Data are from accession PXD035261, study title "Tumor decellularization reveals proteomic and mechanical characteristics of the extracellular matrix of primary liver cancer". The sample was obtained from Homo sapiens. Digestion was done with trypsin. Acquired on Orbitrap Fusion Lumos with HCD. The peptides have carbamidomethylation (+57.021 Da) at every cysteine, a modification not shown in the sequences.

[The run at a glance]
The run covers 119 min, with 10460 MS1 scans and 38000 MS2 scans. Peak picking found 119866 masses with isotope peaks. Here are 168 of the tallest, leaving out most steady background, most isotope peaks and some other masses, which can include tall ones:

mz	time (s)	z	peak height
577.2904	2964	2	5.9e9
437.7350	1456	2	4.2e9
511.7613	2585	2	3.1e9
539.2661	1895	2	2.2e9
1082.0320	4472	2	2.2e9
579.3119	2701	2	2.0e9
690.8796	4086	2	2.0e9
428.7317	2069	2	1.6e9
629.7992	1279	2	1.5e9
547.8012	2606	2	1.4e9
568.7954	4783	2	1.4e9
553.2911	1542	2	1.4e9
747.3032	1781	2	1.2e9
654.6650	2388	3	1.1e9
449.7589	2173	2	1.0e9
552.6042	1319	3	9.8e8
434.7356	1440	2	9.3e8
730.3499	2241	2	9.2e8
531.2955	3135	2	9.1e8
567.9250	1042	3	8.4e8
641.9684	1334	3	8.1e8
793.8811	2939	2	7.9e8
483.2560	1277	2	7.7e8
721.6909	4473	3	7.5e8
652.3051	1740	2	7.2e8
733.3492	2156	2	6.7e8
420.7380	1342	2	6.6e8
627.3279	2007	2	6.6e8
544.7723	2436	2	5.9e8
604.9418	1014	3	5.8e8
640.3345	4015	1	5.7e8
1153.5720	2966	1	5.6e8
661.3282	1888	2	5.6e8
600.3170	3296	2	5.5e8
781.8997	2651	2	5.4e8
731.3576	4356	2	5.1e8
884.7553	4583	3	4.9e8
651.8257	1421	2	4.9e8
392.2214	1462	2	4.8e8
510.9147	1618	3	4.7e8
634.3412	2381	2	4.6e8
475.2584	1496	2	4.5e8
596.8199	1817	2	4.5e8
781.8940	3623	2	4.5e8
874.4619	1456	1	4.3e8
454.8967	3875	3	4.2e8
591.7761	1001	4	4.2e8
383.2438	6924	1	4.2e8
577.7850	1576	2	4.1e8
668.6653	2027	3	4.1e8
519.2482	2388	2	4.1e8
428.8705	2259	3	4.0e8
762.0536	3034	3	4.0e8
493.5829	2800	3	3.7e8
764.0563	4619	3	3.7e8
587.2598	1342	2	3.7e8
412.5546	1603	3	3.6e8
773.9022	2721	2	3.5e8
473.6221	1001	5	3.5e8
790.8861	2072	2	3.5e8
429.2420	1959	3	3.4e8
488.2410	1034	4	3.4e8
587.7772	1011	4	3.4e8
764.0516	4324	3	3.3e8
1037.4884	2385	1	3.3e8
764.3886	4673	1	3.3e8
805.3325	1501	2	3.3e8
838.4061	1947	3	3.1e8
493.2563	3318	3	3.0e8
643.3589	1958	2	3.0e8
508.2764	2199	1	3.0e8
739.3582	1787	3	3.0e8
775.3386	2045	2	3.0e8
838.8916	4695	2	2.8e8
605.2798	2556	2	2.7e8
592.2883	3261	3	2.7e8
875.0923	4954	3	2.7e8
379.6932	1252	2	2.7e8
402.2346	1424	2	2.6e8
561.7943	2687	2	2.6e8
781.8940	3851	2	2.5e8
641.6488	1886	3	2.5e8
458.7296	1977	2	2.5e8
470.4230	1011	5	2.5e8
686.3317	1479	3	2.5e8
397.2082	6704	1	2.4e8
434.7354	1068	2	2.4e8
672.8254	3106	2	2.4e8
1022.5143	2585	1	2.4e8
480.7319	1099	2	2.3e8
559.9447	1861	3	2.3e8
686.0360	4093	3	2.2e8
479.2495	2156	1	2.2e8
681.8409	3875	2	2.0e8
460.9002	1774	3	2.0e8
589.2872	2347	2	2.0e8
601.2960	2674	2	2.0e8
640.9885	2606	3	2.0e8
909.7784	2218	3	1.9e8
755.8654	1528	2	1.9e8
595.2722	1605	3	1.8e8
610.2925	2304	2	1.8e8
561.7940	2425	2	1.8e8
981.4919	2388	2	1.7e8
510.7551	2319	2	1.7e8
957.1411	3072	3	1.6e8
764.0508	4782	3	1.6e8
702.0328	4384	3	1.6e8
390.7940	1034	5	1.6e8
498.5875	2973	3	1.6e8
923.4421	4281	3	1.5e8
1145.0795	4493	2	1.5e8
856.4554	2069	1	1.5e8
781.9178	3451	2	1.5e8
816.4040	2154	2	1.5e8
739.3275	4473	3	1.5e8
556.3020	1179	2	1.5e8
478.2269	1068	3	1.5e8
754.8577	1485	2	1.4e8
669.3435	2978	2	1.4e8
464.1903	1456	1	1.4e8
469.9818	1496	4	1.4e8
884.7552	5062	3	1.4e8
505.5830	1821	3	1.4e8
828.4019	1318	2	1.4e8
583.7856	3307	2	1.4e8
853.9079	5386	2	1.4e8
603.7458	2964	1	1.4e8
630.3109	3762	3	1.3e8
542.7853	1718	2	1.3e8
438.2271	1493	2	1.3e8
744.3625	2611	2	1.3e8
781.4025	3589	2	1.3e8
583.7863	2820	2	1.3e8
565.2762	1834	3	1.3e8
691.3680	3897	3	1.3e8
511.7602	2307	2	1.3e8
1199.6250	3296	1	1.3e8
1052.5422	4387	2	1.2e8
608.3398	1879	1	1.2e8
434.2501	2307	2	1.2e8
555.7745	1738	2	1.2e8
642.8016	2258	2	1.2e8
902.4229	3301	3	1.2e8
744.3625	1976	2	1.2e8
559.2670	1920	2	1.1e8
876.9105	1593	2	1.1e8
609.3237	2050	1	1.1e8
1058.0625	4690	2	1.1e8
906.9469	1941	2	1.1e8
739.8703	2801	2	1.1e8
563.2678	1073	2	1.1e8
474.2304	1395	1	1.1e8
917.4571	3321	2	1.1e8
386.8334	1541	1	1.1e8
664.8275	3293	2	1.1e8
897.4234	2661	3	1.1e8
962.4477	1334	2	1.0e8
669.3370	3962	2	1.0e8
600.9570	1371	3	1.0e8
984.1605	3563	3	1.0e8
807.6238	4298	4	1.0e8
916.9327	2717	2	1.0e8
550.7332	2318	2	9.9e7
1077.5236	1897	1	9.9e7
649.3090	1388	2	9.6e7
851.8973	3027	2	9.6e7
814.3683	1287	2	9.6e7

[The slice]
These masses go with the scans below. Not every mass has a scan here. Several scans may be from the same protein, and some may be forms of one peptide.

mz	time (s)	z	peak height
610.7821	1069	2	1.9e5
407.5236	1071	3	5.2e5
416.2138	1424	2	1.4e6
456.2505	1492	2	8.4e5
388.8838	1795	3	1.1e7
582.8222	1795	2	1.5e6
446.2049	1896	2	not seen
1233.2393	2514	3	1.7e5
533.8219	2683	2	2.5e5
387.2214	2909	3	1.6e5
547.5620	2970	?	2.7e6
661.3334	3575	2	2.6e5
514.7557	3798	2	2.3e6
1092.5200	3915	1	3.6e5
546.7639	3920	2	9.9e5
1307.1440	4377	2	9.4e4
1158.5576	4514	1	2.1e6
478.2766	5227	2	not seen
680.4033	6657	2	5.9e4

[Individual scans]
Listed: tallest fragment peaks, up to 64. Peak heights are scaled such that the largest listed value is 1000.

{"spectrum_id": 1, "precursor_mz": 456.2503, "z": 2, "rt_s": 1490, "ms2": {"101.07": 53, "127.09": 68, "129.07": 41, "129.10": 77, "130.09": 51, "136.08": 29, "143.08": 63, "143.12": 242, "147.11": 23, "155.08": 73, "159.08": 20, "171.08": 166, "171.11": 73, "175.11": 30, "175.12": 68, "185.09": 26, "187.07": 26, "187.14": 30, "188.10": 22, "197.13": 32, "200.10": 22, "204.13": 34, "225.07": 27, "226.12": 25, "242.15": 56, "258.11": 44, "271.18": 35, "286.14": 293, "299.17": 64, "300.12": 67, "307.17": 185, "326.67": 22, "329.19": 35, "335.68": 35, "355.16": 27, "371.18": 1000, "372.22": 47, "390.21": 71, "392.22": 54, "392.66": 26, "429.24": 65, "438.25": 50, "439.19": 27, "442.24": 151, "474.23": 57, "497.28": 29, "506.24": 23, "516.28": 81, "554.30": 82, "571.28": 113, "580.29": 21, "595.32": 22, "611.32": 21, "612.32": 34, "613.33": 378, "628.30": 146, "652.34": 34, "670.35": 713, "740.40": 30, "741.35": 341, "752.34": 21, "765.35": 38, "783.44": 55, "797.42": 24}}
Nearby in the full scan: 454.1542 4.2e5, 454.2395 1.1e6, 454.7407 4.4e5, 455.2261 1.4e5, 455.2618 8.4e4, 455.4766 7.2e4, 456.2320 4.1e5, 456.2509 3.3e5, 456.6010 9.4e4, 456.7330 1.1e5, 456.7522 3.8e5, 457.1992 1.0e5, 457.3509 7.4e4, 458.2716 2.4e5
Best candidate: none found

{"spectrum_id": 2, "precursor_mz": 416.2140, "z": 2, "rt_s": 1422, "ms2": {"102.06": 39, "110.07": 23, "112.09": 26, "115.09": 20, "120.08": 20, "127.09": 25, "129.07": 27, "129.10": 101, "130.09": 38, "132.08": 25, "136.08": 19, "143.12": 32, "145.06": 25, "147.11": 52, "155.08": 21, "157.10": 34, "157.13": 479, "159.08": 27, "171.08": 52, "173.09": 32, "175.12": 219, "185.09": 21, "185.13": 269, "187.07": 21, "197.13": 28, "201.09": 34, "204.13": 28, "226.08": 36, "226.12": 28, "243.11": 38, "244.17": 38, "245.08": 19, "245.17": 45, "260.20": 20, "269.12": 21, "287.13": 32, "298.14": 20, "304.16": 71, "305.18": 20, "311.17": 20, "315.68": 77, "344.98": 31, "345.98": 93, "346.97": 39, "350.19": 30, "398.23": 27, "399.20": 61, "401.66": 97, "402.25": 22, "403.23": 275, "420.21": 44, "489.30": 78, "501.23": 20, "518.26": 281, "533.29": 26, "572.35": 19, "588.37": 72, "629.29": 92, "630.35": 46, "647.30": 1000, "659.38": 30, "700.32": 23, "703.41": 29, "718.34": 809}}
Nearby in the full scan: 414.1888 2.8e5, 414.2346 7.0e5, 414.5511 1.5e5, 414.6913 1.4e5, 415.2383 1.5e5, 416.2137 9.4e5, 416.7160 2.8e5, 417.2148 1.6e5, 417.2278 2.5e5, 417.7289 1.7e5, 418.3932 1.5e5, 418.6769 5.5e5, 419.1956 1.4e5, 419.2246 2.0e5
Best candidate: LAEDVQ[+0.9840]R (prob. 99%)
Marked peaks:
647.30 → y(5)
718.34 → y(6)
157.13 → a(2)
518.26 → y(4)
403.23 → y(3)
185.13 → b(2)
175.12 → y(1)
629.29 → y(5)-H2O
304.16 → y(2)
102.06 → immonium E
201.09 → int AE
287.13 → y(2)-NH3
173.09 → int AE-CO
112.09 → immonium R-NH3
700.32 → y(6)-H2O
501.23 → y(4)-NH3
245.08 → int ED

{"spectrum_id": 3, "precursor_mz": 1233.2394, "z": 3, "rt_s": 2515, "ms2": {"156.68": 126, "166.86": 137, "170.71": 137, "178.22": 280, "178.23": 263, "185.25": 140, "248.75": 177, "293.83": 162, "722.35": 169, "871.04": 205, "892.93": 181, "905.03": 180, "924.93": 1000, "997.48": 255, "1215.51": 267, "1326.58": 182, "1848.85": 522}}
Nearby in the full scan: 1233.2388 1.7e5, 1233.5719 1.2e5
Best candidate: none found

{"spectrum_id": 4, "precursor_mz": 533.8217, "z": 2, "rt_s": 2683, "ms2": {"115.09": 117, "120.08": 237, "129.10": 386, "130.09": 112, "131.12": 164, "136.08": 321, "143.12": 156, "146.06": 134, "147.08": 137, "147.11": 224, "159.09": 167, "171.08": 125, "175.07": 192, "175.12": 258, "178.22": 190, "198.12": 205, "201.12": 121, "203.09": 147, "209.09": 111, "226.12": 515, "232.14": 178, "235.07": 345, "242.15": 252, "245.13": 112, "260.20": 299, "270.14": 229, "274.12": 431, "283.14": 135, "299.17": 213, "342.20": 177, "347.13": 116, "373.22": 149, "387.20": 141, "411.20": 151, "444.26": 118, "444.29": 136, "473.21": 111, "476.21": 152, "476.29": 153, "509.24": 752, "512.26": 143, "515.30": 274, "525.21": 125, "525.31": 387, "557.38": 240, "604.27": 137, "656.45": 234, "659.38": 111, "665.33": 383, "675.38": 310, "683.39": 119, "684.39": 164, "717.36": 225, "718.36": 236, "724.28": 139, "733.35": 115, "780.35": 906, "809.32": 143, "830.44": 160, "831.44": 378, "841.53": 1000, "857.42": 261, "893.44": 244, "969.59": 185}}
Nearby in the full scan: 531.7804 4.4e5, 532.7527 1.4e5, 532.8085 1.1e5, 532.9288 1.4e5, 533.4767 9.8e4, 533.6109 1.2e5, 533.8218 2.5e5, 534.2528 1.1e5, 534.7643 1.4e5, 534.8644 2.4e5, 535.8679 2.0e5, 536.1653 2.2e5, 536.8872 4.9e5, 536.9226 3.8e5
Best candidate: PQGQVIVAVR (prob. 99%)
Marked peaks:
841.53 → y(8)
226.12 → b(2)
525.31 → precursor-NH3(2+)
175.12 → y(1)
557.38 → y(5)
656.45 → y(6)
198.12 → a(2)
969.59 → y(9)
411.20 → b(4)
444.29 → y(4)
283.14 → b(3)
209.09 → b(2)-NH3

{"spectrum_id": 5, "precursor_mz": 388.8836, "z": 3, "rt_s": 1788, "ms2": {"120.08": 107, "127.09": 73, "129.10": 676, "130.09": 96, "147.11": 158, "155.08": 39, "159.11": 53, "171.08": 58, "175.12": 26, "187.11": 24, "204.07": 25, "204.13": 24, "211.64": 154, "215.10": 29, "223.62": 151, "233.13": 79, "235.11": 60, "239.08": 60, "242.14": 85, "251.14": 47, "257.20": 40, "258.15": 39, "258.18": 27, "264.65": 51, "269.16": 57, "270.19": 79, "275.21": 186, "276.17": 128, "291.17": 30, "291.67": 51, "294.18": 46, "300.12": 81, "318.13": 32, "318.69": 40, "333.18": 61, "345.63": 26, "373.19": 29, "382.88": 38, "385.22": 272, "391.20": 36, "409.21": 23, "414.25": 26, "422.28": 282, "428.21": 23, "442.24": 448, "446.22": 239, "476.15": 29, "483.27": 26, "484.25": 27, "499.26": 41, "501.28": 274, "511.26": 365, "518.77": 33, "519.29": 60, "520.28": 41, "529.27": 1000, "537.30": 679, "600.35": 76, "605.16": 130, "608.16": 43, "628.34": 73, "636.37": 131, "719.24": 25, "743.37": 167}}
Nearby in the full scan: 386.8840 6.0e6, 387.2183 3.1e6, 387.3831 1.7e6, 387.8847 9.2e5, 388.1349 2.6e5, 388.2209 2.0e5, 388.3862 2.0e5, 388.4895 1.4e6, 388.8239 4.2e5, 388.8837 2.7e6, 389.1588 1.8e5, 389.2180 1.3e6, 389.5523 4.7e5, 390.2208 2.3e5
Best candidate: RLDGSVDFKK (prob. 99%)
Marked peaks:
529.27 → b(5)
537.30 → y(4)
129.10 → y(1)-H2O
442.24 → b(4)
511.26 → b(5)-H2O
422.28 → y(3)
501.28 → a(5)
385.22 → b(3)
275.21 → y(2)
743.37 → b(7)
147.11 → y(1)
211.64 → y(3)(2+)
636.37 → y(5)
276.17 → int FK
120.08 → immonium F
130.09 → y(1)-NH3
270.19 → b(2)
600.35 → a(6)
127.09 → b(2)-NH3(2+)
628.34 → b(6)
519.29 → y(4)-H2O
269.16 → y(4)(2+)
159.11 → int SV-CO
520.28 → y(4)-NH3
257.20 → y(2)-H2O
318.69 → y(5)(2+)
382.88 → precursor-H2O(3+)
391.20 → int DFK
215.10 → int VD
258.18 → y(2)-NH3
414.25 → a(4)
187.11 → int SV

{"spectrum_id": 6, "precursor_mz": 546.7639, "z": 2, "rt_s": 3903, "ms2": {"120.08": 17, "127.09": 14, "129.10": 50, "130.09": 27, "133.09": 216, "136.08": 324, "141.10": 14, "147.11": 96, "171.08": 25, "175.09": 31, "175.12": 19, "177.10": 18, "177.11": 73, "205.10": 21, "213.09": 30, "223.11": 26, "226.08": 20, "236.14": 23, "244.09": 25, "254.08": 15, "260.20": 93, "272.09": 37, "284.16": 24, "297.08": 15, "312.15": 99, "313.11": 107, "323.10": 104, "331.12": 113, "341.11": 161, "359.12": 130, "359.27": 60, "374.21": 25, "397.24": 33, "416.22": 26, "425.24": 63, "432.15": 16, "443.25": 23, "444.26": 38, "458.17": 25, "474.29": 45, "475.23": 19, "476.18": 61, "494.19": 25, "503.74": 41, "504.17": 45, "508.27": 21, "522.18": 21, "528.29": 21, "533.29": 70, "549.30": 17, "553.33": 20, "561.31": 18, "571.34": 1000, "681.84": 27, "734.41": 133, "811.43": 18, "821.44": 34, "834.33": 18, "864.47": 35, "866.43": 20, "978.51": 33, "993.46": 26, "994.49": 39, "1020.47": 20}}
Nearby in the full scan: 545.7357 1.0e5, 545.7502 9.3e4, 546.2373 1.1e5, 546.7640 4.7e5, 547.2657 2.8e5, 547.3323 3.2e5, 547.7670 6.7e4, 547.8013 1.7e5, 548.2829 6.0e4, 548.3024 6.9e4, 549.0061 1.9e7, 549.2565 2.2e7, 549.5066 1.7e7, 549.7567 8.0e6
Best candidate: ENDYPDVLK (prob. 99%)
Marked peaks:
571.34 → y(5)
136.08 → immonium Y
341.11 → b(3)-H2O
734.41 → y(6)
359.12 → b(3)
331.12 → a(3)
312.15 → int PDV
147.11 → y(1)
260.20 → y(2)
425.24 → int PDVL
359.27 → y(3)
129.10 → y(1)-H2O
504.17 → b(4)-H2O
474.29 → y(4)
213.09 → int PD
130.09 → y(1)-NH3
244.09 → b(2)
494.19 → a(4)
522.18 → b(4)
226.08 → b(2)-H2O
553.33 → y(5)-H2O

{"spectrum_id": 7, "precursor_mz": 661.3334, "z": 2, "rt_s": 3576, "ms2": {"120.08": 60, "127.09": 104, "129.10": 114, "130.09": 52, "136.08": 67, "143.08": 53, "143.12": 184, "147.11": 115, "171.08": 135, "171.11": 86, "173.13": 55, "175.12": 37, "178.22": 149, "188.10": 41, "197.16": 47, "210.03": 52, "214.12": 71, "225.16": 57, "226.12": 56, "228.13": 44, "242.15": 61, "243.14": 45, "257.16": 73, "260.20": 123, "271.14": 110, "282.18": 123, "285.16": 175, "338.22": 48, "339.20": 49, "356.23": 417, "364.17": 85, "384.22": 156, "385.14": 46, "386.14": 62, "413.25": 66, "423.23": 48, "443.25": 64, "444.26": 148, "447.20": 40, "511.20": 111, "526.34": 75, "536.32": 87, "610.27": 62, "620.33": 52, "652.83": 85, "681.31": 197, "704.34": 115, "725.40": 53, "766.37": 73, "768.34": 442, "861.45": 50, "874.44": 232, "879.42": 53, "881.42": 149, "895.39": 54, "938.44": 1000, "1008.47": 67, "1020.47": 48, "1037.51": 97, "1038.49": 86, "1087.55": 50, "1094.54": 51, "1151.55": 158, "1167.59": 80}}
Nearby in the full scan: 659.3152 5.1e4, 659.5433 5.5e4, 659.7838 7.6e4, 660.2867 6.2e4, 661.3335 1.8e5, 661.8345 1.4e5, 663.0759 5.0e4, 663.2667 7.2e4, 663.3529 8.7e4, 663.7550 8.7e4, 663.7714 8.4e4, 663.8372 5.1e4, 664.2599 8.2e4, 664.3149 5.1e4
Best candidate: GLGGVGLSAVM[+15.9949]GCK (prob. 99%)
Marked peaks:
938.44 → y(9)
768.34 → y(7)
356.23 → a(5)
874.44 → y(9)-CH4SO
681.31 → y(6)
143.12 → a(2)
285.16 → b(4)
1151.55 → y(12)
384.22 → b(5)
881.42 → y(8)
704.34 → y(7)-CH4SO
147.11 → y(1)
129.10 → y(1)-H2O
511.20 → y(4)
271.14 → int GGVG
1037.51 → y(10)
536.32 → b(7)-H2O
171.11 → b(2)
364.17 → y(3)
257.16 → a(4)
214.12 → int GGV
610.27 → y(5)
130.09 → y(1)-NH3
1094.54 → y(11)
1087.55 → y(12)-CH4SO
423.23 → b(6)-H2O
228.13 → b(3)
447.20 → y(4)-CH4SO

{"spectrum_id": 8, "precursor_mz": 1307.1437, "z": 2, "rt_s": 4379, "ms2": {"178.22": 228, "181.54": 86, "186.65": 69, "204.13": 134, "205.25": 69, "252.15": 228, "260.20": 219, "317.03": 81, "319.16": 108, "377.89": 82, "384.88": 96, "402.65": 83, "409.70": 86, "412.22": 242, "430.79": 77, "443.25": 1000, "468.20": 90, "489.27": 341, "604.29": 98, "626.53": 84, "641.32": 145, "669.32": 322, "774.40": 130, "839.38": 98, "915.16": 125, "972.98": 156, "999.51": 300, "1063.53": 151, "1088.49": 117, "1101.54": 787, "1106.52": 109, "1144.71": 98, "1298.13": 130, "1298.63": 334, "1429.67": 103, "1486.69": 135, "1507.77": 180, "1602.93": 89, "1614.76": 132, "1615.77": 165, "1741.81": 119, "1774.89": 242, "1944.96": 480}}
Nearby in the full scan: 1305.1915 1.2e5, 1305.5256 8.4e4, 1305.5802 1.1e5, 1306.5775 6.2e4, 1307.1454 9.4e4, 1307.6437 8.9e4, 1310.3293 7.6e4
Best candidate: GPSGLP[+15.9949]GSP[+15.9949]GPP[+15.9949]GPP[+15.9949]GIQGPAGLDGLDGK (prob. 35%) or another sequence or form (prob. 65%)
Marked peaks:
1101.54 → y(24)(2+)
1944.96 → y(21)
489.27 → y(5)
1298.63 → precursor-NH3(2+)
669.32 → b(8)
999.51 → y(11)
412.22 → b(5)
1774.89 → y(19)
1507.77 → y(16)
1615.77 → b(18)+i
972.98 → y(21)(2+)
641.32 → a(8)
204.13 → y(2)
1614.76 → b(18)
1298.13 → precursor-H2O(2+)
774.40 → y(8)
1106.52 → b(13)
319.16 → y(3)
604.29 → y(6)
839.38 → b(10)

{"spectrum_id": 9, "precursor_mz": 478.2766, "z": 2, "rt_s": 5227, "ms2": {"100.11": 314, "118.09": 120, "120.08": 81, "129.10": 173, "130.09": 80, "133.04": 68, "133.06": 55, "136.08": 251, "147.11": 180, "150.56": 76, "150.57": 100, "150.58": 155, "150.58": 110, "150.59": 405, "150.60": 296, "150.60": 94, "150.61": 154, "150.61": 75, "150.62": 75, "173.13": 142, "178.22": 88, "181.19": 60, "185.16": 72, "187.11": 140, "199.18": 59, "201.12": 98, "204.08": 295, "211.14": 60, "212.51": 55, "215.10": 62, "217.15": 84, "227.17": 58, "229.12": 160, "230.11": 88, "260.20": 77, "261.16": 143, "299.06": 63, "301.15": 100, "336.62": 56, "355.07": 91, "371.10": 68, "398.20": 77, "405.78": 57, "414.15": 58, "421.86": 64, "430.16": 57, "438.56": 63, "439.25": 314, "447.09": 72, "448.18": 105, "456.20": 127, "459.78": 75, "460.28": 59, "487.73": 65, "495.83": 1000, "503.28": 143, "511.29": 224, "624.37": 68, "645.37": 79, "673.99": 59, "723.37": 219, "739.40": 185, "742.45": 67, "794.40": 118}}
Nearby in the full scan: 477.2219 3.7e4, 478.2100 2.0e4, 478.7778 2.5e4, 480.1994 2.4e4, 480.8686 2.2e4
Best candidate: TGAAPIIDVV (prob. 90%)
Marked peaks:
511.29 → b(6)
739.40 → b(8)
118.09 → y(1)
301.15 → b(4)
230.11 → b(3)
217.15 → y(2)
398.20 → b(5)
624.37 → b(7)

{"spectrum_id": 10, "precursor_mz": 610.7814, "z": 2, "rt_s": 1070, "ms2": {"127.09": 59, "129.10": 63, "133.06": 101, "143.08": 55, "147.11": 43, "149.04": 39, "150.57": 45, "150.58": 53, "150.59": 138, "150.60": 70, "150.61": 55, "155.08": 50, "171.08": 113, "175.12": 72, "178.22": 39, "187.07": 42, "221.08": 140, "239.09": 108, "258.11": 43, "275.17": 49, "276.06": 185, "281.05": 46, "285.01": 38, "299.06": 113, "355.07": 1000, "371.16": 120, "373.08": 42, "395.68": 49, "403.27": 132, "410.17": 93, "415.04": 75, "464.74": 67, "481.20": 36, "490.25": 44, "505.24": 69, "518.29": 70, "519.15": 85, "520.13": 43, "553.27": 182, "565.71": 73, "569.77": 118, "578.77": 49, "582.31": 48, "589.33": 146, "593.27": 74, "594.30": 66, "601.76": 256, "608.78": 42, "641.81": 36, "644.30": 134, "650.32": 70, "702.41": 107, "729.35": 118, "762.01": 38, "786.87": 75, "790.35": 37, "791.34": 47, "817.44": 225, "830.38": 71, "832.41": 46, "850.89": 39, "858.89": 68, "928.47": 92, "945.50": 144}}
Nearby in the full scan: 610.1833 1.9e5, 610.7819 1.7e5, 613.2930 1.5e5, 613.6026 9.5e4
Best candidate: DCQDIAN[+0.9840]KGAK (prob. 99%)
Marked peaks:
817.44 → y(8)
276.06 → b(2)
553.27 → y(10)(2+)
589.33 → y(6)
945.50 → y(9)
403.27 → y(4)
702.41 → y(7)
928.47 → y(9)-NH3
519.15 → b(4)
518.29 → y(5)
464.74 → y(9)-NH3(2+)
129.10 → y(1)-H2O
275.17 → y(3)
147.11 → y(1)

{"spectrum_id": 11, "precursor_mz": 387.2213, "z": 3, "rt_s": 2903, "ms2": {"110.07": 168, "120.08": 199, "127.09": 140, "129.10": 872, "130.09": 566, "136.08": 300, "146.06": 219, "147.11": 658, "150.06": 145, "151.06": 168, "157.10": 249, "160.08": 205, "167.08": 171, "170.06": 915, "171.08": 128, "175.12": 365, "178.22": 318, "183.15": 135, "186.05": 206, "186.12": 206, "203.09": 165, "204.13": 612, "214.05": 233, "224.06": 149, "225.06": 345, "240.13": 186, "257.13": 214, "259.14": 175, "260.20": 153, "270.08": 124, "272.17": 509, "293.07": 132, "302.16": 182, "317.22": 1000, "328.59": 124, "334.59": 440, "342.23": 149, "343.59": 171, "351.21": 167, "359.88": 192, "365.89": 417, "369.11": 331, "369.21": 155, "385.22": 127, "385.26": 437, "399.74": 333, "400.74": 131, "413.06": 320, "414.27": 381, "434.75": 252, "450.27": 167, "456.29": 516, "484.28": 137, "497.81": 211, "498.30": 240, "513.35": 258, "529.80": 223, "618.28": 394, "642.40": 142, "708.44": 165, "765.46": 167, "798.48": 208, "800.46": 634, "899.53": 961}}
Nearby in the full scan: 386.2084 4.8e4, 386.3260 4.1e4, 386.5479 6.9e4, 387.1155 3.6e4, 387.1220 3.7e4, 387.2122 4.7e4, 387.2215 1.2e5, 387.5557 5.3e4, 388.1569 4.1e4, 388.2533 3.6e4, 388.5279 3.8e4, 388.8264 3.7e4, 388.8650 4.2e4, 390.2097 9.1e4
Best candidate: TM[+15.9949]LN[+0.9840]RIPLGK (prob. 98%)
Marked peaks:
317.22 → y(3)
129.10 → y(1)-H2O
147.11 → y(1)
204.13 → y(2)
130.09 → y(1)-NH3
456.29 → y(8)(2+)
365.89 → precursor-CH4SO(3+)
414.27 → y(4)
399.74 → y(7)(2+)
498.30 → int LN[+0.9840]RI
529.80 → y(9)(2+)
497.81 → y(9)-CH4SO(2+)
798.48 → y(7)
186.12 → y(2)-H2O
342.23 → y(6)(2+)
385.22 → int LN[+0.9840]R

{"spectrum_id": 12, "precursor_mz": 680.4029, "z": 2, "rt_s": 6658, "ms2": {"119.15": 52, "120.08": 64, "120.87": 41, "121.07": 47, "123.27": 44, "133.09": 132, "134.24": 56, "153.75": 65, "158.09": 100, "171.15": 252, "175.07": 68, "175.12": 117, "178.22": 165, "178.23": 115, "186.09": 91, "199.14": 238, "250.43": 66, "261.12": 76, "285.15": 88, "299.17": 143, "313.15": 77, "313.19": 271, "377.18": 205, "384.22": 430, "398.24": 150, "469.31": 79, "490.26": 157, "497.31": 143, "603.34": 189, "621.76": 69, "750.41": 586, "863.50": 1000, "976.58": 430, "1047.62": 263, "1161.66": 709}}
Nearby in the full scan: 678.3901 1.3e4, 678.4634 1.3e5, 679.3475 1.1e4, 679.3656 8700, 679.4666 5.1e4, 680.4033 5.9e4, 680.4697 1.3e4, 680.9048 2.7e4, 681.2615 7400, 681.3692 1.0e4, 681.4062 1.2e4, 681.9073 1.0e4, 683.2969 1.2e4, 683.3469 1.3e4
Best candidate: VVNAILFLLSDR (prob. 99%)
Marked peaks:
863.50 → y(7)
1161.66 → y(10)
750.41 → y(6)
976.58 → y(8)
384.22 → b(4)
313.19 → b(3)
1047.62 → y(9)
171.15 → a(2)
199.14 → b(2)
377.18 → y(3)
603.34 → y(5)
490.26 → y(4)
398.24 → int VNAI
299.17 → int NAI
497.31 → b(5)
175.12 → y(1)
158.09 → y(1)-NH3
186.09 → int NA
285.15 → int VNA
469.31 → a(5)
120.08 → immonium F

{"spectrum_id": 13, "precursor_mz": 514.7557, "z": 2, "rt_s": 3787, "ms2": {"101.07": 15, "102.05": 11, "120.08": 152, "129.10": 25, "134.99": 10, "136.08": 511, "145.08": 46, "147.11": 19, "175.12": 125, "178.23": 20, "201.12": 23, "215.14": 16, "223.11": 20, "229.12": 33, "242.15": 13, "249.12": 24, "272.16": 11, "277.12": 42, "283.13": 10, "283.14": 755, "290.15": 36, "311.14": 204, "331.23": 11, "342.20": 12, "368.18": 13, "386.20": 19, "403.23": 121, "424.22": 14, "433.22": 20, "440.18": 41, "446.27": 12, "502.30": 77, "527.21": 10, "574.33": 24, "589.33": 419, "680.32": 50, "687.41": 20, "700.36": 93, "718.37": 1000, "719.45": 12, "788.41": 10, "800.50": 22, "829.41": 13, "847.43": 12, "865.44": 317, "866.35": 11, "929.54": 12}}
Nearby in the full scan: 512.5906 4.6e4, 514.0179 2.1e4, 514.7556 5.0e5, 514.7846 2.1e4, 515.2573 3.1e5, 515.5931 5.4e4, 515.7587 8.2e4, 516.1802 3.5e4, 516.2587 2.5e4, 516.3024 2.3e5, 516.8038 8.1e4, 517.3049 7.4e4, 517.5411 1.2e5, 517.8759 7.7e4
Best candidate: YFESVLDR (prob. 99%)
Marked peaks:
718.37 → y(6)
283.14 → a(2)
136.08 → immonium Y
589.33 → y(5)
865.44 → y(7)
311.14 → b(2)
120.08 → immonium F
175.12 → y(1)
403.23 → y(3)
700.36 → y(6)-H2O
502.30 → y(4)
277.12 → int FE
440.18 → b(3)
290.15 → y(2)
229.12 → int LD
249.12 → int FE-CO
201.12 → int LD-CO
433.22 → y(7)(2+)
386.20 → y(3)-NH3
424.22 → y(7)-H2O(2+)
847.43 → y(7)-H2O
102.05 → immonium E
527.21 → b(4)

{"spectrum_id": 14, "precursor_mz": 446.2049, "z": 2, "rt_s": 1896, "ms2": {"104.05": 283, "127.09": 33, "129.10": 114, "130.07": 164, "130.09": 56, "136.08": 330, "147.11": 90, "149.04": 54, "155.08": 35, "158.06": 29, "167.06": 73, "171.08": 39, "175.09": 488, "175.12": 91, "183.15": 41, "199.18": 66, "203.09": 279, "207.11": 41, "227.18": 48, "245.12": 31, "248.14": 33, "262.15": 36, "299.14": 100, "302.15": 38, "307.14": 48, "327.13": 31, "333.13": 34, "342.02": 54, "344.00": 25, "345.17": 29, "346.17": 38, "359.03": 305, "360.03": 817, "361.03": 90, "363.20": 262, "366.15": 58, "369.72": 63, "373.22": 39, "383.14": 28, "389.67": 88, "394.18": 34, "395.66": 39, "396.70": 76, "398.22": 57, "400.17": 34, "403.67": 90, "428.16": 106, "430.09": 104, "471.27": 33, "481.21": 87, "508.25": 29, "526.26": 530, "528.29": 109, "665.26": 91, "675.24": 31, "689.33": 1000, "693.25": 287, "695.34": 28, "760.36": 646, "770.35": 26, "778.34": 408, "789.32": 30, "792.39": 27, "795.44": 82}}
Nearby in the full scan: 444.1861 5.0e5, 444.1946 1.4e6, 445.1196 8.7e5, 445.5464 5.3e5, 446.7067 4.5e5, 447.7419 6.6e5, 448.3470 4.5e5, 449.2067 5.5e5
Best candidate: MAYYTSR (prob. 99%)
Marked peaks:
689.33 → y(5)
760.36 → y(6)
526.26 → y(4)
175.09 → a(2)
136.08 → immonium Y
104.05 → immonium M
203.09 → b(2)
363.20 → y(3)
299.14 → int YY-CO
175.12 → y(1)
366.15 → b(3)
346.17 → y(3)-NH3
262.15 → y(2)
245.12 → y(2)-NH3
327.13 → int YY
508.25 → y(4)-H2O
345.17 → y(5)(2+)

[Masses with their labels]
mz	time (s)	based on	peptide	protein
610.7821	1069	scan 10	DCQDIAN[+0.9840]KGAK	FGG
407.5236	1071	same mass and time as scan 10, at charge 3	DCQDIAN[+0.9840]KGAK	FGG
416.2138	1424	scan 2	LAEDVQ[+0.9840]R	EMILIN1
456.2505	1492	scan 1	unassigned	-
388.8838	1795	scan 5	RLDGSVDFKK	FGG
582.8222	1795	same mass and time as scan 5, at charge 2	RLDGSVDFKK	FGG
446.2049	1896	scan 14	MAYYTSR	COL16A1
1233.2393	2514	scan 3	unassigned	-
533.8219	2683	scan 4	PQGQVIVAVR	DPT
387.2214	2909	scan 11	TM[+15.9949]LN[+0.9840]RIPLGK	DCXR
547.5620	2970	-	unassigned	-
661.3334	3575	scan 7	GLGGVGLSAVM[+15.9949]GCK	ADH1B (or a close relative)
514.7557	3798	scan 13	YFESVLDR	DPT
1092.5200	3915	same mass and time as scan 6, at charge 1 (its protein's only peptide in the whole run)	ENDYPDVLK	DIAPH1 (rests on one peptide)
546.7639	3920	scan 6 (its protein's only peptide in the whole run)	ENDYPDVLK	DIAPH1 (rests on one peptide)
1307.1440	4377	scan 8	GPSGLP[+15.9949]GSP[+15.9949]GPP[+15.9949]GPP[+15.9949]GIQGPAGLDGLDGK (only a guess)	COL16A1, if the peptide is right
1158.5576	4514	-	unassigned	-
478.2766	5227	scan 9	TGAAPIIDVV	RPL27A
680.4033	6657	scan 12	VVNAILFLLSDR	DCXR

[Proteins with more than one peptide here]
- Scans 4 and 13: 2 peptides of Dermatopontin (DPT, Q07507). These scans cover residues 51-60 and 119-126 of its 201 residues.
- Scans 5 and 10: 2 peptides of Fibrinogen gamma chain (FGG, P02679). These scans cover residues 178-188 and 223-232 of its 453 residues.
- Scans 11 and 12: 2 peptides of L-xylulose reductase (DCXR, Q7Z4W1). These scans cover residues 199-208 and 215-226 of its 244 residues.